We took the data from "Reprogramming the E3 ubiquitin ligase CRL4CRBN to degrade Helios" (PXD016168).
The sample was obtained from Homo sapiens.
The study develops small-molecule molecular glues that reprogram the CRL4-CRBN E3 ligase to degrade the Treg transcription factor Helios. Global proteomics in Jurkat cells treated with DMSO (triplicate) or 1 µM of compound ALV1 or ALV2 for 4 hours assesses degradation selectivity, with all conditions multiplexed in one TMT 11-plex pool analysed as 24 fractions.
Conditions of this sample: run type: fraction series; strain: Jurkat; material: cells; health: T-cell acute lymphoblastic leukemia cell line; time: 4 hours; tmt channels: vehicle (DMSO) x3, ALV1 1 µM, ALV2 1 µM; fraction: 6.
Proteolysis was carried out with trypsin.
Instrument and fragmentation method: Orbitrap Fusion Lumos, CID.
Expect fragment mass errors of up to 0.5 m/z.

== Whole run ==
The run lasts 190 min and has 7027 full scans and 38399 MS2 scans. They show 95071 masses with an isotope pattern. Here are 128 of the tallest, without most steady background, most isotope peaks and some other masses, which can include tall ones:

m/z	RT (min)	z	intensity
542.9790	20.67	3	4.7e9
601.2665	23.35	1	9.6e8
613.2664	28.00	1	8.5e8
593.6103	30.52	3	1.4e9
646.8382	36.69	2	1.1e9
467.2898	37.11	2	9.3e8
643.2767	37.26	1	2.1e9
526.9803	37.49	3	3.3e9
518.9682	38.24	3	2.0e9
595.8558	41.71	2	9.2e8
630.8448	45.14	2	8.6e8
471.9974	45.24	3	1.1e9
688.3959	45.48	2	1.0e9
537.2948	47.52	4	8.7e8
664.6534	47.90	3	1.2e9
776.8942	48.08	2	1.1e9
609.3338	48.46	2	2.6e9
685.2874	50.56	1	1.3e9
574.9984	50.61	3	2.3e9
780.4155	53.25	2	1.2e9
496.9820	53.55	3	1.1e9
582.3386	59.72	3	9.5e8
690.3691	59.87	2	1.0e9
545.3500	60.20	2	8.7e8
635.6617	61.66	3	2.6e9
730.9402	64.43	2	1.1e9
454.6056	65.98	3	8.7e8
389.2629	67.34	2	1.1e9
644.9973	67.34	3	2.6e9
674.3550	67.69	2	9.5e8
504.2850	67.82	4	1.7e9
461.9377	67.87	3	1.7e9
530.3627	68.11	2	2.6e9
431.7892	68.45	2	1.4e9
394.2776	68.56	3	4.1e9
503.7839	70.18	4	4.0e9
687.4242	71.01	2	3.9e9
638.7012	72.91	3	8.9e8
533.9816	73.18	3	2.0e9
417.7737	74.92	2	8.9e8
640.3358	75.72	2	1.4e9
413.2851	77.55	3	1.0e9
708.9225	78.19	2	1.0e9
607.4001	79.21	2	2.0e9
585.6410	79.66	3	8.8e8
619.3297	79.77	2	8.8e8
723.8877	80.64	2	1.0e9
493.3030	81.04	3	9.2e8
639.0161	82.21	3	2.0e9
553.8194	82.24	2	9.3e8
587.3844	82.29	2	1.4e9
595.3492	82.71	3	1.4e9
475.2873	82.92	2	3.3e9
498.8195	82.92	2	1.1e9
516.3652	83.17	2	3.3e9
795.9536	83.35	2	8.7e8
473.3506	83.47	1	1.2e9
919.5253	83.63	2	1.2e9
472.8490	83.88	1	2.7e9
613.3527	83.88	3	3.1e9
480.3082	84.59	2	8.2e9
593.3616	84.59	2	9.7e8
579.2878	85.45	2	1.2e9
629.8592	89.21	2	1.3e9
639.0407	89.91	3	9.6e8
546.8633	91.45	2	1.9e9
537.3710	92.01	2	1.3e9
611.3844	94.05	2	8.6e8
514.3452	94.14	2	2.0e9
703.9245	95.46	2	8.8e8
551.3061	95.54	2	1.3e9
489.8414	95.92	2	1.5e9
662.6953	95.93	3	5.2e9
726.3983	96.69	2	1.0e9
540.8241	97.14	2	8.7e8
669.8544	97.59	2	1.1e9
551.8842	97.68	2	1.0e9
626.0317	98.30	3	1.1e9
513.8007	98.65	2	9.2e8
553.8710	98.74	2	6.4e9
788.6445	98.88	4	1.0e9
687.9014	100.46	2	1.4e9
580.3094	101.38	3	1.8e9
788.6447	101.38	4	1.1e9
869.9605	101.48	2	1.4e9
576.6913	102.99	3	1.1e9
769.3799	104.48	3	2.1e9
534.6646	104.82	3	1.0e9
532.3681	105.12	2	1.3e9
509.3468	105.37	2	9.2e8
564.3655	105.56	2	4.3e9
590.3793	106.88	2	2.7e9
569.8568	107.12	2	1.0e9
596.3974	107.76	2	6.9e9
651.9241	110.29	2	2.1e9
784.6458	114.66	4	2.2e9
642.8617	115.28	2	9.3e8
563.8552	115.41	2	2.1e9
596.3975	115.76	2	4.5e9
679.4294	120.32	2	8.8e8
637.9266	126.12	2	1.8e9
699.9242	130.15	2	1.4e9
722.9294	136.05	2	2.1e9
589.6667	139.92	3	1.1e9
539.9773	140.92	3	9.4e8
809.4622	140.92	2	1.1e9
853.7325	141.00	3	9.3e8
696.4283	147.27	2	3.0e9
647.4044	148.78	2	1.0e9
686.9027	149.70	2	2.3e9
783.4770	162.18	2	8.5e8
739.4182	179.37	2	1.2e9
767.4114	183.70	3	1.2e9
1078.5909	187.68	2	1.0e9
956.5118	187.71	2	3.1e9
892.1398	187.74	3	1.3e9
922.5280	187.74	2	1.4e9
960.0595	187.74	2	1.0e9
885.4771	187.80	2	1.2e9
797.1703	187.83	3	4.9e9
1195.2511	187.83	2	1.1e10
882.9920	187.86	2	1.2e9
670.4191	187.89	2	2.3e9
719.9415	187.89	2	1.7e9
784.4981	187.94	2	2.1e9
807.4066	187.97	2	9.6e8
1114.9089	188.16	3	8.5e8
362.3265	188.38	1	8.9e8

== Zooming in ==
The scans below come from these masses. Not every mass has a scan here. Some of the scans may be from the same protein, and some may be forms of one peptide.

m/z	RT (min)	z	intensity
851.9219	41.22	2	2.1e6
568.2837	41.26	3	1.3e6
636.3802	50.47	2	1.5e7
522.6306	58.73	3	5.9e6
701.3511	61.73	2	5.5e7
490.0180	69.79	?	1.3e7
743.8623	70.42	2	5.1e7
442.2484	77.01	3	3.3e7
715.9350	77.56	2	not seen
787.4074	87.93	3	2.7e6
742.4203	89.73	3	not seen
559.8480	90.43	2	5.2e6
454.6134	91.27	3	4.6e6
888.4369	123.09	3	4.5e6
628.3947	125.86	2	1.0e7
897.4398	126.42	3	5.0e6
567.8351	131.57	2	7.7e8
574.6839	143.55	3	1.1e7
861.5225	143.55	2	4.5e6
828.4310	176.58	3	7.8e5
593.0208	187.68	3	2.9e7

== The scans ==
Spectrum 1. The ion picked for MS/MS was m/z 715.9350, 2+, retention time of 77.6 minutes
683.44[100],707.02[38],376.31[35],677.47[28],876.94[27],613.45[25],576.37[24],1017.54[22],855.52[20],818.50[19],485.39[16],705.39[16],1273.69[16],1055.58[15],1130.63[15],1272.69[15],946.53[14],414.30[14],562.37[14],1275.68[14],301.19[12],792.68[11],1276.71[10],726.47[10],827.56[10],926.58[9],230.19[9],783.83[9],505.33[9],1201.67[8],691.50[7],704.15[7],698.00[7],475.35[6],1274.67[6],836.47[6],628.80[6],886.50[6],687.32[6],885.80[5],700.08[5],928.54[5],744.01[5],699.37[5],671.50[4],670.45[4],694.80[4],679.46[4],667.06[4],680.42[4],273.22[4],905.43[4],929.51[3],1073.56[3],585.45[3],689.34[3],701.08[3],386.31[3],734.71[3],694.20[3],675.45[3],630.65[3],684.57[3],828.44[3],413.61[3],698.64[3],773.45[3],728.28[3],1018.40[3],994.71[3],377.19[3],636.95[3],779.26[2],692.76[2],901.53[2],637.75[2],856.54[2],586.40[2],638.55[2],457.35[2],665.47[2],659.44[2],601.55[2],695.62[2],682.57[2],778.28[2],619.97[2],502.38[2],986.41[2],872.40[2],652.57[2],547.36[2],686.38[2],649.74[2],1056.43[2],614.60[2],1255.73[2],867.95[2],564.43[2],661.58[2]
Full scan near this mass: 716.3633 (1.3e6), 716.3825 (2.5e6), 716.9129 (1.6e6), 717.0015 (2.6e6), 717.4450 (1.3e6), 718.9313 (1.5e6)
Peak assignments: y(1) at 376.31, y(2) at 505.33, y(3) at 576.37, y(4) at 705.39, y(5) at 818.50, y(6) at 946.53, y(7) at 1017.54, y(8) at 1130.63, b(1) at 301.19, b(2) at 414.30, b(3) at 485.39, b(4) at 613.45, b(5) at 726.47, b(6) at 855.52, b(7) at 926.58, b(8) at 1055.58, y(4)-18 at 687.32, y(6)-18 at 928.54, a(1) at 273.22, a(2) at 386.31, a(3) at 457.35, a(6) at 827.56, precursor-18^2 at 707.02, y(1) iso1 at 377.19, b(4) iso1 at 614.60, b(6) iso1 at 856.54, y(7) iso1 at 1018.40, b(8) iso1 at 1056.43
Matches:
1) (+229.16)-ALAQLEAEK(+229.16) (very strong)

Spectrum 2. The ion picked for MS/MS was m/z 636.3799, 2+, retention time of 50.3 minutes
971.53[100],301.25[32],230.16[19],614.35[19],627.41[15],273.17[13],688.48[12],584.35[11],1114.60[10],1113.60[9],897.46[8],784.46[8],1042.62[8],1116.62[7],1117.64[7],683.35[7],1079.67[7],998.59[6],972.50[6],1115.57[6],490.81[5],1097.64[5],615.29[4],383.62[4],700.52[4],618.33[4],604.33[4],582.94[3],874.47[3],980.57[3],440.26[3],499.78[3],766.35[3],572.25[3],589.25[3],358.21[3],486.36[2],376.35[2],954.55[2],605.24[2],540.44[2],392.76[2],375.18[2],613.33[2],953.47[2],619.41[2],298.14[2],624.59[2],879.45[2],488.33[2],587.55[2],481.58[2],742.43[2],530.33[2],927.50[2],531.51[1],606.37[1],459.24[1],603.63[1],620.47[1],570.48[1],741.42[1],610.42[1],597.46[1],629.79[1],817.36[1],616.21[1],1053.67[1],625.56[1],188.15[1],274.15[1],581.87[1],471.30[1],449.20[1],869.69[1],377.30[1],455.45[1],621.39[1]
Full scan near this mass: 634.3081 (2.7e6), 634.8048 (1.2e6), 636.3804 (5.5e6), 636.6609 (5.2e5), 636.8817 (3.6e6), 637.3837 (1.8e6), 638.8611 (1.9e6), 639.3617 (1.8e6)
Peak assignments: y(5) at 589.25, y(6) at 688.48, y(8) at 874.47, y(9) at 971.53, y(9)^2 at 486.36, b(1) at 301.25, b(4) at 584.35, b(5) at 683.35, b(6) at 784.46, b(7) at 897.46, b(8) at 998.59, b(9) at 1097.64, y(3)-17 at 358.21, y(9)-17 at 954.55, b(6)-18 at 766.35, b(8)-18 at 980.57, b(9)-18 at 1079.67, a(1) at 273.17, precursor-18^2 at 627.41, y(9) iso1 at 972.50
Matches:
1) (+229.16)-APGEVTITVR (very strong)

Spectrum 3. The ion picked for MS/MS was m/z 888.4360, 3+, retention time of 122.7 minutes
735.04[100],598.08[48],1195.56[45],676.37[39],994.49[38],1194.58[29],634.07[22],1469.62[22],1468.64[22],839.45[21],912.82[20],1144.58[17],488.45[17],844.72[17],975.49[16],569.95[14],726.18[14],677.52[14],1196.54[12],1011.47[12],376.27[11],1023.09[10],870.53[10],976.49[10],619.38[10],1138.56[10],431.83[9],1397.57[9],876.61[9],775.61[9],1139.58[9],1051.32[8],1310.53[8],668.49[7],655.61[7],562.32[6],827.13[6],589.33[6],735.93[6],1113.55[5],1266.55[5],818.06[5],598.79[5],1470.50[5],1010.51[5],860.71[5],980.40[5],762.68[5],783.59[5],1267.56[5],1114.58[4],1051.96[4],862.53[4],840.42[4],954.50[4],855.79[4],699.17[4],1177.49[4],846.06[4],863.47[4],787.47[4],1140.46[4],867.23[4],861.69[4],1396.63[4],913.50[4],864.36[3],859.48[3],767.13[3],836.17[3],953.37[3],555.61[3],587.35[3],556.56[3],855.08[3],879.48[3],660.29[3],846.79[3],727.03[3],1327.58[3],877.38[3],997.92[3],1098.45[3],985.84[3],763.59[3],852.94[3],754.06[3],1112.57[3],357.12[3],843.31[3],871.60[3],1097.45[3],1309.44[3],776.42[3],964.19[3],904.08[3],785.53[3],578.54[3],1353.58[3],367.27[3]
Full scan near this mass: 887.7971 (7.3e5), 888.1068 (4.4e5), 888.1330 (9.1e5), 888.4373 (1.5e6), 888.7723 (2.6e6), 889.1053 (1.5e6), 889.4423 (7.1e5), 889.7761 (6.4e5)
Peak assignments: y(1) at 376.27, y(2) at 562.32, y(3) at 619.38, y(4) at 676.37, y(5) at 839.45, y(6) at 954.50, y(7) at 1011.47, y(8) at 1098.45, y(9) at 1195.56, y(9)^2 at 598.08, y(10) at 1310.53, y(11) at 1397.57, y(13)^2 at 844.72, b(1) at 367.27, b(3) at 587.35, b(5) at 862.53, b(5)^2 at 431.83, b(6) at 975.49, b(6)^2 at 488.45, b(7) at 1138.56, b(7)^2 at 569.95, b(8) at 1266.55, b(8)^2 at 634.07, b(9) at 1353.58, b(10) at 1468.64, b(10)^2 at 735.04, b(14)^2 at 912.82, b(15)^2 at 994.49, b(16)^2 at 1023.09, b(17)^2 at 1051.32, b(18)^2 at 1144.58, y(5) iso1 at 840.42, b(6) iso1 at 976.49, b(7) iso1 at 1139.58, y(9) iso1 at 1196.54, b(8) iso1 at 1267.56, b(10) iso1 at 1469.62
Matches:
1) (+229.16)-HYGFQLYQSDPSGN(+0.98)YGGWK(+229.16) (strong)

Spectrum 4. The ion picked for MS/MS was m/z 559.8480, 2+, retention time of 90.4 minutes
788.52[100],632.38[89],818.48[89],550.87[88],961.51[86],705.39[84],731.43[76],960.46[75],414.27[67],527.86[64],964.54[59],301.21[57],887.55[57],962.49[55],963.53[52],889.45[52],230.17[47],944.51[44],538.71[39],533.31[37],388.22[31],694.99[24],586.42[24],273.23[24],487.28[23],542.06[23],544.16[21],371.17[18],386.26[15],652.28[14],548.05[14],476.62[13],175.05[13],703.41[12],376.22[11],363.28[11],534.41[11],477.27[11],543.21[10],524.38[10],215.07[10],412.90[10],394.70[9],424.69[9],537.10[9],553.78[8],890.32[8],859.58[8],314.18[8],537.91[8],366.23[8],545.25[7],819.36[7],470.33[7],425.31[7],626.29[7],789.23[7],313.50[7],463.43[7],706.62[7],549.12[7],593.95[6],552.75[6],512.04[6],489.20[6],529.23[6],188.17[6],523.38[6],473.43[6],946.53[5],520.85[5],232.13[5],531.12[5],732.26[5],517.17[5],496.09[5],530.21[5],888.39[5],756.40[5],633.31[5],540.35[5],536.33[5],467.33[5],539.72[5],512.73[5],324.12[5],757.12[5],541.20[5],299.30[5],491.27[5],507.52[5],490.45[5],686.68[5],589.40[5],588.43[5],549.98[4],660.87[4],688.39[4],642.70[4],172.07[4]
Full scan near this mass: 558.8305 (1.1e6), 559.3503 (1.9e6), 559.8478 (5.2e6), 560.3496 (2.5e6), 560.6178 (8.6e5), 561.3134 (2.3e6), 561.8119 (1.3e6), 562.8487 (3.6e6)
Peak assignments: y(1) at 175.05, y(2) at 232.13, y(4) at 388.22, y(5) at 487.28, y(7) at 705.39, y(8) at 818.48, b(1) at 301.21, b(2) at 414.27, b(4) at 632.38, b(5) at 731.43, b(6) at 788.52, b(7) at 887.55, b(8) at 944.51, y(2)-17 at 215.07, y(3)-17 at 314.18, y(4)-17 at 371.17, y(5)-17 at 470.33, y(6)-18 at 540.35, y(7)-17 at 688.39, a(1) at 273.23, a(2) at 386.26, a(3) at 533.31, a(5) at 703.41, a(7) at 859.58, precursor-18^2 at 550.87, b(4) iso1 at 633.31, b(5) iso1 at 732.26, y(8) iso1 at 819.36, b(7) iso1 at 888.39
Matches:
1) (+229.16)-ALFAVGVGR (very strong)

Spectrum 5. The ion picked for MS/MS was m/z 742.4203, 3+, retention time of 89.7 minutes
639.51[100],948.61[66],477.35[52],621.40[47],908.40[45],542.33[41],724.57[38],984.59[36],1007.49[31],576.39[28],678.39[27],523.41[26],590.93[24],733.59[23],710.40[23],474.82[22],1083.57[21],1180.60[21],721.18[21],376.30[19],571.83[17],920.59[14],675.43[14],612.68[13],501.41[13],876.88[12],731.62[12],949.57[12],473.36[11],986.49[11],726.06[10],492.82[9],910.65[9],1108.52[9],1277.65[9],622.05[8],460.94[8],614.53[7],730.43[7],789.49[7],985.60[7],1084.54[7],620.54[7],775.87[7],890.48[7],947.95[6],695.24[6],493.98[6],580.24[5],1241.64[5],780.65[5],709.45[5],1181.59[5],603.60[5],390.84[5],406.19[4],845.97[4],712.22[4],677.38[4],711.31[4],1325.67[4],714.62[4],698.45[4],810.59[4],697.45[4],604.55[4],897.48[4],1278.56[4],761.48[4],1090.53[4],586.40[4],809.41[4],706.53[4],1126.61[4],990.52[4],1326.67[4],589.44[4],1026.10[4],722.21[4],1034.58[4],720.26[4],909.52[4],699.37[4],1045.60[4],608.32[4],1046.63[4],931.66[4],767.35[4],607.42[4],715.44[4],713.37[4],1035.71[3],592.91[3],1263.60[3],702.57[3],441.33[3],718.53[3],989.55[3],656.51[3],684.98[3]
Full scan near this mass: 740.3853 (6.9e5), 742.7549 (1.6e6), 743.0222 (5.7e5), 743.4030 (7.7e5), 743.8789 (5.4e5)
Peak assignments: y(3) at 406.19, y(6) at 761.48, y(8) at 986.49, y(9) at 1083.57, y(9)^2 at 542.33, y(10) at 1180.60, y(10)^2 at 590.93, y(11) at 1277.65, y(11)^2 at 639.51, b(7) at 948.61, b(7)^2 at 474.82, b(8) at 1045.60, b(8)^2 at 523.41, b(9)^2 at 571.83, b(15)^2 at 910.65, y(17)^2 or a(7) at 920.59, b(7) iso1 at 949.57, y(9) iso1 at 1084.54, y(10) iso1 at 1181.59, y(11) iso1 at 1278.56
Matches:
1) (+229.16)-RPLPSPAPPPPQLLEAC(+57.02)R (very strong)

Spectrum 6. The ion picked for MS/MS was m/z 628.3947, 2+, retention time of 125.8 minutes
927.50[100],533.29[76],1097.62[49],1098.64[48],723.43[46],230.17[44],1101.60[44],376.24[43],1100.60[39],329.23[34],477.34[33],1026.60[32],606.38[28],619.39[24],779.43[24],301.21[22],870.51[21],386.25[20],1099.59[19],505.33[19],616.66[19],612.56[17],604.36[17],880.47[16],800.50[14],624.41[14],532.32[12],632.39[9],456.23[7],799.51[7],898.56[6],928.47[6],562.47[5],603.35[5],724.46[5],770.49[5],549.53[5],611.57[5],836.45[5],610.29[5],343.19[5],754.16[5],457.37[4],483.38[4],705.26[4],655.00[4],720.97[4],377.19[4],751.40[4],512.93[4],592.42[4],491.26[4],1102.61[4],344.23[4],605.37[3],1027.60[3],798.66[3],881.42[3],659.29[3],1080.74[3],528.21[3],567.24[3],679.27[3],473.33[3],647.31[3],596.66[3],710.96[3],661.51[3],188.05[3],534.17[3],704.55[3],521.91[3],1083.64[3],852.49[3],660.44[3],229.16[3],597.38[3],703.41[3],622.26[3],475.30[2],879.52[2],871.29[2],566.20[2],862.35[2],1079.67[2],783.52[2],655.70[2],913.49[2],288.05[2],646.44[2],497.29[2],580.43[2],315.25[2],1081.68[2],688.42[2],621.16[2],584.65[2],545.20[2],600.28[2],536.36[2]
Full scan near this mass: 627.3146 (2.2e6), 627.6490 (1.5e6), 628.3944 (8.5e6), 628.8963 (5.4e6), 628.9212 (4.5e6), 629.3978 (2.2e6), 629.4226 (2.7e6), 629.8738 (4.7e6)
Peak assignments: y(1) at 376.24, y(2) at 477.34, y(3) at 624.41, y(4) at 723.43, y(5) at 870.51, y(6) at 927.50, b(1) at 329.23, b(2) at 386.25, b(3) at 533.29, b(4) at 632.39, b(5) at 779.43, b(6) at 880.47, y(3)-18 at 606.38, a(1) at 301.21, a(3) at 505.33, a(4) at 604.36, a(5) at 751.40, precursor-18^2 at 619.39, y(1) iso1 at 377.19, b(3) iso1 at 534.17, y(4) iso1 at 724.46, b(6) iso1 at 881.42, y(6) iso1 at 928.47
Matches:
1) (+229.16)-VGFVFTK(+229.16) (very strong)

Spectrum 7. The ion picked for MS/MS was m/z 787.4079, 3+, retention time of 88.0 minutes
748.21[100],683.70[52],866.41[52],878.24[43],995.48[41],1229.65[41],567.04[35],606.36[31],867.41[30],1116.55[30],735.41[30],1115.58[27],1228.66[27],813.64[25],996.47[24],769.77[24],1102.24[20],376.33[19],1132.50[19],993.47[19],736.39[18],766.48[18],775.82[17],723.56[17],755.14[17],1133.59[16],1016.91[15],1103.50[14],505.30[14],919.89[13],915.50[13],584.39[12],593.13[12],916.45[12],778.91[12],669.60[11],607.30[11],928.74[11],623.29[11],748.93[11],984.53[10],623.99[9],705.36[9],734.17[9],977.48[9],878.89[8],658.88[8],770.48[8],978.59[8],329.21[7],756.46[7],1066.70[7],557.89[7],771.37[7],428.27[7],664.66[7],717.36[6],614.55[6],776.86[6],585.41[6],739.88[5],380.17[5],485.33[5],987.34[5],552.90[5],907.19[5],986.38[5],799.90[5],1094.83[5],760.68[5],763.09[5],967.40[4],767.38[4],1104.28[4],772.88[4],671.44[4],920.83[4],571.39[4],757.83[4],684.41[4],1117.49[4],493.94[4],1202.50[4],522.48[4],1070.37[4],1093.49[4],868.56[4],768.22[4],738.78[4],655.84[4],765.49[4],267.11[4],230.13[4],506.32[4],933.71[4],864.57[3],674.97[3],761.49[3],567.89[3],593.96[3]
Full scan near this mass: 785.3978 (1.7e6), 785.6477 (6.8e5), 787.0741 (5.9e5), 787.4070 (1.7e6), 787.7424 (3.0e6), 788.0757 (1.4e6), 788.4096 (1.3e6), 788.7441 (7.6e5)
Peak assignments: y(1) at 376.33, y(2) at 505.30, y(3) at 606.36, y(4) at 735.41, y(5) at 866.41, y(6) at 995.48, y(7) at 1132.50, y(7)^2 at 567.04, y(8)^2 at 623.29, y(10)^2 at 723.56, y(13)^3 at 593.13, y(16)^2 at 1016.91, b(1) at 329.21, b(2) at 428.27, b(3) at 485.33, b(4) at 584.39, b(5) at 671.44, b(7) at 915.50, b(9) at 1115.58, b(10) at 1228.66, b(11)^2 at 683.70, b(12)^2 at 748.21, b(13)^2 at 813.64, b(14)^2 at 878.24, b(15)^2 at 928.74, b(16)^2 at 993.47, y(4)-18 at 717.36, y(6)-18 at 977.48, y(11)-18^2 at 778.91, y(2) iso1 at 506.32, b(4) iso1 at 585.41, y(3) iso1 at 607.30, y(4) iso1 at 736.39, y(5) iso1 at 867.41, y(6) iso1 at 996.47, y(7) iso1 at 1133.59
Matches:
1) (+229.16)-VVGVSDEAELHEMETEK(+229.16) (very strong)

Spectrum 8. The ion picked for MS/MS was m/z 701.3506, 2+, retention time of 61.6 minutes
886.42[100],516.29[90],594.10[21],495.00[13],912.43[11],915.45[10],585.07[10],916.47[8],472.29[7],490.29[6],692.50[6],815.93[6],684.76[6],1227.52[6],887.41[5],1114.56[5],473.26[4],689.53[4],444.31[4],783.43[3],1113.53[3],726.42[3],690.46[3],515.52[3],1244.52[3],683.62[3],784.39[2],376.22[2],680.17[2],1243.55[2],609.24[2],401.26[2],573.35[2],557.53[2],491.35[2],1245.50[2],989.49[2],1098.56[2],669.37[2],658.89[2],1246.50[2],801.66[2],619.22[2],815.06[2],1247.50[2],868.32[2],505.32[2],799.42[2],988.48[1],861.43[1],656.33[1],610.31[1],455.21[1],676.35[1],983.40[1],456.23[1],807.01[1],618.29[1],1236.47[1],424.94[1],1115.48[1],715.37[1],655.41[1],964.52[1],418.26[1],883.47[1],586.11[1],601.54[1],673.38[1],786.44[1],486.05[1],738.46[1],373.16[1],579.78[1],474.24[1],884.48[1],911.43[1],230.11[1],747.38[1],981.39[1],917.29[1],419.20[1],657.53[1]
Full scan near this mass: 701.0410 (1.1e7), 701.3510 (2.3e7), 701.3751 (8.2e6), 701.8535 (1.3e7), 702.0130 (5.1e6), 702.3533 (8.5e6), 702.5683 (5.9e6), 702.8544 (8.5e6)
Peak assignments: y(3) at 490.29, y(7) at 886.42, b(2) at 401.26, b(3) at 516.29, b(5) at 726.42, b(6) at 783.43, b(7) at 912.43, b(8) at 1098.56, b(9) at 1227.52, y(3)-18 at 472.29, precursor-18^2 at 692.50, y(3) iso1 at 491.35, y(7) iso1 at 887.41
Matches:
1) (+229.16)-GNDPLGEWER (very strong)

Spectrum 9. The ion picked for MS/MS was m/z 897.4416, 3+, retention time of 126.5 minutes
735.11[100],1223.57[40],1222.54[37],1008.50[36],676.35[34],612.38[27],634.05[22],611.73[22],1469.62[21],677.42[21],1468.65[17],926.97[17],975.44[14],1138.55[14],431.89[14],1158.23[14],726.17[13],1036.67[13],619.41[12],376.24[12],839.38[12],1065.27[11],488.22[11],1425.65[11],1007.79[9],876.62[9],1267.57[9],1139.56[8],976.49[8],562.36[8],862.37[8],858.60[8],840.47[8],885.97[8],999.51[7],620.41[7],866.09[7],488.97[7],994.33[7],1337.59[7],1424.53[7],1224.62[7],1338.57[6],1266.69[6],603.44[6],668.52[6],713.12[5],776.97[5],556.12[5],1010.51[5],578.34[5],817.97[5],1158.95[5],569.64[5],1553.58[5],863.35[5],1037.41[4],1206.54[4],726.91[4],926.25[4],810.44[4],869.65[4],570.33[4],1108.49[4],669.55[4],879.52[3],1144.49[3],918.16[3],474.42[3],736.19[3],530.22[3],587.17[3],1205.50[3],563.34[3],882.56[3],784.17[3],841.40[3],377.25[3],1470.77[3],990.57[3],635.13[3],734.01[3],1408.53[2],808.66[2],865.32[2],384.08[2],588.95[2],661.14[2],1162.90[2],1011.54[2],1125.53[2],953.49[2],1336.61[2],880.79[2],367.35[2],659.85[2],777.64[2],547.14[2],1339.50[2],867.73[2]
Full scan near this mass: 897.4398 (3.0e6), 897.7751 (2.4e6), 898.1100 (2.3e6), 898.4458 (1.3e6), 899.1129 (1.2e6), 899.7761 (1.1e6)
Relative to scan 3, this peptide measures about 27.02 Da heavier. Recurring here: that scan's b(8)^2, b(10), b(10)^2, y(1), y(2), y(3), y(4) and y(5). Moved by the same mass, divided by the ion's charge: scan 3's b(15)^2 to 1007.79, b(16)^2 to 1036.67, b(17)^2 to 1065.27, b(18)^2 to 1158.23, y(8) to 1125.53.
Peak assignments: y(1) at 376.24, y(2) at 562.36, y(3) at 619.41, y(4) at 676.35, y(5) at 839.38, y(6) at 953.49, y(7) at 1010.51, y(8) at 1125.53, y(9) at 1222.54, y(9)^2 at 611.73, y(10) at 1337.59, y(11) at 1424.53, y(12)^2 at 776.97, y(13)^2 at 858.60, b(2) at 530.22, b(3) at 587.17, b(5) at 862.37, b(5)^2 at 431.89, b(6) at 975.44, b(6)^2 at 488.22, b(7) at 1138.55, b(8) at 1266.69, b(8)^2 at 634.05, b(10) at 1468.65, b(10)^2 at 735.11, b(15)^2 at 1007.79, b(16)^2 at 1036.67, b(17)^2 at 1065.27, b(18)^2 at 1158.23, y(8)-17 at 1108.49, b(9)-17 at 1336.61, y(1) iso1 at 377.25, y(5) iso1 at 840.47, b(5) iso1 at 863.35, b(6) iso1 at 976.49, y(7) iso1 at 1011.54, b(7) iso1 at 1139.56, y(10) iso1 at 1338.57
Matches:
1) (+229.16)-HYGFQLYQSDPS(+27.99)GNYGGWK(+229.16) (strong)

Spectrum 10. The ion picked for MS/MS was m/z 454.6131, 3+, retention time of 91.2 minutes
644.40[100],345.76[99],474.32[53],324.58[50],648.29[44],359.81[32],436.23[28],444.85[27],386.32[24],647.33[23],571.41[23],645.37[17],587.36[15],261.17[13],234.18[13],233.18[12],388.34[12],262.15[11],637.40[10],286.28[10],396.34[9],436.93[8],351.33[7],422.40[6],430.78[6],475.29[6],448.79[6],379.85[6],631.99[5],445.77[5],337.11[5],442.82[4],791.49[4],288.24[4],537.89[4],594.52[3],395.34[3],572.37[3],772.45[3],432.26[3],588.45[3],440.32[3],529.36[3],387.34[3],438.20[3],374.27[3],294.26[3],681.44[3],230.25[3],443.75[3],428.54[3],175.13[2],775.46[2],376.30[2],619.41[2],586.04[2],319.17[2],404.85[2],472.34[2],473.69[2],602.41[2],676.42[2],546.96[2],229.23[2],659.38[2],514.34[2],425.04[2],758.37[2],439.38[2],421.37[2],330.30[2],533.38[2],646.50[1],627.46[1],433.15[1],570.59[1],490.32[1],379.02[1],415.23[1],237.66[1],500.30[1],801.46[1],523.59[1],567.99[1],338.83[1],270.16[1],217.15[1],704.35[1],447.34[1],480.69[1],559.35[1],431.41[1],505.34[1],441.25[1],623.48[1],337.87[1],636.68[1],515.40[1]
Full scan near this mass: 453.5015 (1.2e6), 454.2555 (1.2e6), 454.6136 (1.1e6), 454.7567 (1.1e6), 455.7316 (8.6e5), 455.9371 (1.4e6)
Peak assignments: y(1) at 175.13, y(2) at 288.24, y(3) at 474.32, y(4) at 587.36, y(4)^2 at 294.26, y(5) at 644.40, y(6) at 791.49, y(6)^2 at 396.34, y(8)^2 at 631.99, b(3) at 571.41, b(3)^2 at 286.28, b(4)^2 at 359.81, b(5) at 775.46, b(5)^2 at 388.34, b(6)^2 at 444.85, b(7)^2 at 537.89, b(8)^2 at 594.52, b(2)-17 at 440.32, b(6)-18^2 or b(6)-17^2 at 436.23, b(2)-17 iso1 at 441.25, y(3) iso1 at 475.29, b(3) iso1 at 572.37, y(4) iso1 at 588.45, y(5) iso1 at 645.37
Matches:
1) VK(+229.16)NFGIWLR (very strong)

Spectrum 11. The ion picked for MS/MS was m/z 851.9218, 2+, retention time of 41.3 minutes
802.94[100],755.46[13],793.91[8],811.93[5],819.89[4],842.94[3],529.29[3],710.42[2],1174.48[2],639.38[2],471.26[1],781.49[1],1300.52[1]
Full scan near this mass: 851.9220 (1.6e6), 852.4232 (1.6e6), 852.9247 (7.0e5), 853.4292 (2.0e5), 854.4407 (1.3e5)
Peak assignments: y(5) at 529.29, y(7) at 755.46, b(3) at 471.26, b(5) at 639.38, b(6) at 710.42, b(7) at 781.49, b(10) at 1174.48, b(12)-18 at 1300.52, precursor-98^2 at 802.94, precursor-18^2 at 842.94
Matches:
1) (+229.16)-GPSPAAAS(+79.97)PEGSPLR (strong)

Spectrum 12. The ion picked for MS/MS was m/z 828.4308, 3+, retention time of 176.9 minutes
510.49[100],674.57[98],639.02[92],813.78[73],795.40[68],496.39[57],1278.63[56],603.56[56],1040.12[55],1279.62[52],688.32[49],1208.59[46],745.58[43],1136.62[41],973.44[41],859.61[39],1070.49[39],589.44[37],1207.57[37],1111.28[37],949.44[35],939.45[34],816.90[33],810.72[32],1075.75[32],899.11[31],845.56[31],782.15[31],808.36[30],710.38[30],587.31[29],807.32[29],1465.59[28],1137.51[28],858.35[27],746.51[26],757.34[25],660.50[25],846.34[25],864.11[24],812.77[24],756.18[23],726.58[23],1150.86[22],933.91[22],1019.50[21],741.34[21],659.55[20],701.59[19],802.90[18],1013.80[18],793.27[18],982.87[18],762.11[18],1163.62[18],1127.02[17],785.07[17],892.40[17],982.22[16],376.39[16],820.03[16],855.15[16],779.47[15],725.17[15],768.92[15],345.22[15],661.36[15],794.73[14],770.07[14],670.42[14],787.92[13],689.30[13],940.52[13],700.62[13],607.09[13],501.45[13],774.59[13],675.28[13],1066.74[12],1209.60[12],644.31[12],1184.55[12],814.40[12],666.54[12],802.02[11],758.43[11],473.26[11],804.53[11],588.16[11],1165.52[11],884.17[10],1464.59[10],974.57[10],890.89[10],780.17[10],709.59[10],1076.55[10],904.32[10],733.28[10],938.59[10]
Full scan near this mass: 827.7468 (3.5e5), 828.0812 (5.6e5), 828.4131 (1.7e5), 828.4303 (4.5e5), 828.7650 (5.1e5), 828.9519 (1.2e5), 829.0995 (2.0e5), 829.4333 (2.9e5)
Peak assignments: y(3) at 345.22, y(8) at 858.35, y(9) at 973.44, y(10) at 1136.62, y(11) at 1207.57, y(12) at 1278.63, b(4) at 688.32, b(7) at 1019.50, b(7)^2 at 510.49, b(9)^2 at 639.02, b(10)^2 at 674.57, b(11)^2 at 756.18, b(12)^2 at 813.78, b(13)^2 at 864.11, b(14)^2 at 892.40, b(18)^2 at 1127.02, b(12)-18^2 at 804.53, y(5) or b(3) at 587.31, y(7) or a(5) at 757.34, y(17)^2 or b(15)^2 at 949.44, y(18)^2 or b(16)^2 at 1013.80, y(19)^2 or b(17)^2 at 1070.49, b(4) iso1 at 689.30, y(9) iso1 at 974.57, y(10) iso1 at 1137.51, y(12) iso1 at 1279.62
Matches:
1) (+229.16)-DLETPPHWAAYDTGLELLGR (very strong)

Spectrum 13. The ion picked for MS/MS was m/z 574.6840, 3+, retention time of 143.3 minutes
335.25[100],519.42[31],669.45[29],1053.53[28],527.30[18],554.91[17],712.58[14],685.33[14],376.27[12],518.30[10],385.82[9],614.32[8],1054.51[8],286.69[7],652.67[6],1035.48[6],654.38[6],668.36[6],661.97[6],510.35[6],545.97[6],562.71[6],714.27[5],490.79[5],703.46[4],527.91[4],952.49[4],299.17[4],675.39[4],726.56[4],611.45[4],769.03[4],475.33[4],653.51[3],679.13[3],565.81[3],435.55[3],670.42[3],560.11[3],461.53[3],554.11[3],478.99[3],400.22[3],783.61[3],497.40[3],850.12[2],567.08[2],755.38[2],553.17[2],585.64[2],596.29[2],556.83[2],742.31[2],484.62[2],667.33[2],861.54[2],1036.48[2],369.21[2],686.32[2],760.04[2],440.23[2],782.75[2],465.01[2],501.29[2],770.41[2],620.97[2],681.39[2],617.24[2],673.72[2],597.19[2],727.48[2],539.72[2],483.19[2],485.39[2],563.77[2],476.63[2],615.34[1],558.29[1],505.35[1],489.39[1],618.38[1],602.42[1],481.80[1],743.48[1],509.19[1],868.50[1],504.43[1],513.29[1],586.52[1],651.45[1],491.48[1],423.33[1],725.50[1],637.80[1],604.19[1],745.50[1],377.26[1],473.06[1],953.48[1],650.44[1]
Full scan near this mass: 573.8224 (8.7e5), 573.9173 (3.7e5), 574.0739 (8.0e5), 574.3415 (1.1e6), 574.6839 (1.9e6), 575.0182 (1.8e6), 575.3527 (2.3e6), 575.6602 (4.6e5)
Peak assignments: y(1) at 376.27, y(2) at 475.33, y(4) at 669.45, y(4)^2 at 335.25, y(5)^2 at 385.82, y(7)^2 at 490.79, y(8)^2 at 519.42, y(9)^2 at 554.91, y(10)^2 at 611.45, y(11)^2 at 661.97, y(12)^2 at 712.58, y(13)^2 at 769.03, b(3) at 299.17, b(4) at 400.22, b(6) at 614.32, b(7) at 685.33, b(8) at 742.31, b(10) at 952.49, b(11) at 1053.53, b(11)^2 at 527.30, b(6)-18 at 596.29, b(7)-18 at 667.33, b(11)-18^2 at 518.30, y(1) iso1 at 377.26, b(6) iso1 at 615.34, y(4) iso1 at 670.42, b(7) iso1 at 686.32, b(8) iso1 at 743.48, b(10) iso1 at 953.48, b(11) iso1 at 1054.51
Matches:
1) NALTTLAGPLTPPVK(+229.16) (very strong)

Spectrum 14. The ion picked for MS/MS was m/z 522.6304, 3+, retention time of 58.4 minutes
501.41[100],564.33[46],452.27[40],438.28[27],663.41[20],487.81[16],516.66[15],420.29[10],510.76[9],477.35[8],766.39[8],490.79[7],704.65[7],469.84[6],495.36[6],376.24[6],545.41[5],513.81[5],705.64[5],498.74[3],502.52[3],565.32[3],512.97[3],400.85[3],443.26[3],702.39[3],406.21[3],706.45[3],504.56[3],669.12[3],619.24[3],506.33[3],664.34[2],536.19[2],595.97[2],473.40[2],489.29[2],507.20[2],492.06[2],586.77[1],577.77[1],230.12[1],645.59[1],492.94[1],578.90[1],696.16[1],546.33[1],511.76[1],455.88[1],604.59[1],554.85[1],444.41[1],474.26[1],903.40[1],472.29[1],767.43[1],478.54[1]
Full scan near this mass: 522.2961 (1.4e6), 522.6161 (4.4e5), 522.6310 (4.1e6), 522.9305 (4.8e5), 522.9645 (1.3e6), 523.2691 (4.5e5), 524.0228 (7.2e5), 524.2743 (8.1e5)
Peak assignments: y(1) at 376.24, y(2) at 477.35, y(3) at 564.33, y(4) at 663.41, y(5)^2 at 400.85, b(3) at 619.24, b(4) at 766.39, b(5) at 903.40, b(5)^2 at 452.27, b(6)^2 at 501.41, b(7)^2 at 545.41, b(5)-18^2 at 443.26, precursor-18^3 at 516.66, y(2) iso1 at 478.54, y(3) iso1 at 565.32, y(4) iso1 at 664.34, b(4) iso1 at 767.43
Matches:
1) (+229.16)-EIM(+15.99)FHVSTK(+229.16) (very strong)

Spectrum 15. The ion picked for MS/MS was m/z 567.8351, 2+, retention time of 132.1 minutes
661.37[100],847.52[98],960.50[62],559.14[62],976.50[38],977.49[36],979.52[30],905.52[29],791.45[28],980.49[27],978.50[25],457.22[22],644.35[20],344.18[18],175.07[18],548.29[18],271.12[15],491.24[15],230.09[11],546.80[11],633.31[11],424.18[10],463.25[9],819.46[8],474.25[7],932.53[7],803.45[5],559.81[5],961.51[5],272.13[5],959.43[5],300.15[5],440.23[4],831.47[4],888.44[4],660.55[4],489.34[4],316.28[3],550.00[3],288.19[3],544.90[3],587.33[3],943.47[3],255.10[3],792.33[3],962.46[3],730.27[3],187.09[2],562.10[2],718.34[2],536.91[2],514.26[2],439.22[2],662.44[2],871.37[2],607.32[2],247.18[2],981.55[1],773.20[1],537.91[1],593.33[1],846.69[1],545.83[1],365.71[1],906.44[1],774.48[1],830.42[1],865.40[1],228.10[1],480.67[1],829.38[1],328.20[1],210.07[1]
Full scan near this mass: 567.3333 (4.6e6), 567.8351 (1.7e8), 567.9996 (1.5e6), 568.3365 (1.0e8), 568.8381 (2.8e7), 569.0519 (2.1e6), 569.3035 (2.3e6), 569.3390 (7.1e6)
Relative to scan 10, this peptide measures about 227.16 Da lighter. Recurring here: scan 10's y(1), y(2), y(4), y(5) and y(6). Moved by the same mass: scan 10's b(3) to 344.18 (b(1) here), b(5) to 548.29 (b(3) here).
Peak assignments: y(1) at 175.07, y(2) at 288.19, y(4) at 587.33, y(5) at 644.35, y(6) at 791.45, b(1) at 344.18, b(2) at 491.24, b(3) at 548.29, b(4) at 661.37, b(5) at 847.52, b(6) at 960.50, y(2)-17 at 271.12, y(3)-17 at 457.22, b(6)-17 at 943.47, a(1) at 316.28, a(2) at 463.25, a(5) at 819.46, a(6) at 932.53, precursor-18^2 at 559.14, b(4) iso1 at 662.44, y(6) iso1 at 792.33, b(6) iso1 at 961.51
Matches:
1) (+229.16)-NFGIWLR (very strong)

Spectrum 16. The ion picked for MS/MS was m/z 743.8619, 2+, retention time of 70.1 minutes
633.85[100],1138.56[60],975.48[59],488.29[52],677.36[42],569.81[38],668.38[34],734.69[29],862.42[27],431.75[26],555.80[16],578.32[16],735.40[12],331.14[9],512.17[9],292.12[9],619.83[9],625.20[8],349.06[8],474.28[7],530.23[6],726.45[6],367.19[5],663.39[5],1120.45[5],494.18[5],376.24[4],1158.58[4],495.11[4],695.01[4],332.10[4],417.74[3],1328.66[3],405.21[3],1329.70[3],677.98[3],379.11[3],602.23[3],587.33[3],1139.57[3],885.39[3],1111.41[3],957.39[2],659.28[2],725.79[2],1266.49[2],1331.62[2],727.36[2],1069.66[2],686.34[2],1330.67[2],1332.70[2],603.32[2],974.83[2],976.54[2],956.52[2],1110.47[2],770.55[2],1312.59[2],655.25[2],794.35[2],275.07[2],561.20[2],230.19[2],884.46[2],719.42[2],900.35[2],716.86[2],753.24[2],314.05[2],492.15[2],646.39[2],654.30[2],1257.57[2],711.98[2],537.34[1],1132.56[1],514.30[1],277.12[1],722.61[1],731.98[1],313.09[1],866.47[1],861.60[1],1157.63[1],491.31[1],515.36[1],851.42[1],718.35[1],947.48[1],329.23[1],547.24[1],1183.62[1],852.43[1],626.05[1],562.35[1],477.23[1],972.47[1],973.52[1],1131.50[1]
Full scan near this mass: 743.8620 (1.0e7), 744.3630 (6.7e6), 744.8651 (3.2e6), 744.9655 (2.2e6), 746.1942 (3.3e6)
Compared with scan 3, the neutral mass is about 1176.58 Da lighter. Recurring here: scan 3's b(5), b(5)^2, b(6), b(6)^2, b(7), b(7)^2, b(8) and b(8)^2.
Peak assignments: y(3) at 349.06, y(4) at 512.17, y(5) at 625.20, b(1) at 367.19, b(2) at 530.23, b(3) at 587.33, b(5) at 862.42, b(5)^2 at 431.75, b(6) at 975.48, b(6)^2 at 488.29, b(7) at 1138.56, b(7)^2 at 569.81, b(8) at 1266.49, b(8)^2 at 633.85, b(9)^2 at 677.36, y(3)-18 at 331.14, y(4)-18 at 494.18, b(9)-18^2 at 668.38, precursor-18^2 at 734.69, y(5) iso1 at 626.05, b(6) iso1 at 976.54, b(7) iso1 at 1139.57
Matches:
1) (+229.16)-HYGFQLYQSD (very strong)

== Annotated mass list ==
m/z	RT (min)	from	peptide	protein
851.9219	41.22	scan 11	(+229.16)-GPSPAAAS(+79.97)PEGSPLR	GMIP
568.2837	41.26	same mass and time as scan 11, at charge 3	(+229.16)-GPSPAAAS(+79.97)PEGSPLR	GMIP
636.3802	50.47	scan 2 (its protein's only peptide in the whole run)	(+229.16)-APGEVTITVR	C2orf76 (rests on one peptide)
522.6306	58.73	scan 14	(+229.16)-EIM(+15.99)FHVSTK(+229.16)	RAP1GAP (or a close relative)
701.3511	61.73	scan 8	(+229.16)-GNDPLGEWER	BUB1
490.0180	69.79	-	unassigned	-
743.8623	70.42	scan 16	(+229.16)-HYGFQLYQSD	PSMA4
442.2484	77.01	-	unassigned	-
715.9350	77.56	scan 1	(+229.16)-ALAQLEAEK(+229.16)	CROCC
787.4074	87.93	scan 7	(+229.16)-VVGVSDEAELHEMETEK(+229.16)	KMT2D
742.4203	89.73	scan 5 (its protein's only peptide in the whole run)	(+229.16)-RPLPSPAPPPPQLLEAC(+57.02)R	KIF26A (rests on one peptide)
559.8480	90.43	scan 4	(+229.16)-ALFAVGVGR	KMT2D
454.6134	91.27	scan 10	VK(+229.16)NFGIWLR	RPL18A
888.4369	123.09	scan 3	(+229.16)-HYGFQLYQSDPSGN(+0.98)YGGWK(+229.16)	PSMA4
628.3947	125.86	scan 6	(+229.16)-VGFVFTK(+229.16)	RPLP0P6 (or a close relative)
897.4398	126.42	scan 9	(+229.16)-HYGFQLYQSDPS(+27.99)GNYGGWK(+229.16)	PSMA4
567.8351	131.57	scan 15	(+229.16)-NFGIWLR	RPL18A
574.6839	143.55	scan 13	NALTTLAGPLTPPVK(+229.16)	NELFA
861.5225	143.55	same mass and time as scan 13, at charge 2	NALTTLAGPLTPPVK(+229.16)	NELFA
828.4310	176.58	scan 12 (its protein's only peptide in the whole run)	(+229.16)-DLETPPHWAAYDTGLELLGR	P3H3 (rests on one peptide)
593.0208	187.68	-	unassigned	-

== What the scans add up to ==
- Scans 3, 9 and 16: 2 peptides of Proteasome subunit alpha type-4 (PSMA4, P25789). These scans cover residues 142-160 of its 261 residues.
- Scans 4 and 7: 2 peptides of Histone-lysine N-methyltransferase 2D (KMT2D, O14686). These scans cover residues 1061-1077 and 1788-1796 of its 5537 residues.
- Scans 10 and 15: 2 peptides of Large ribosomal subunit protein eL20 (RPL18A, Q02543). These scans cover residues 75-83 of its 176 residues.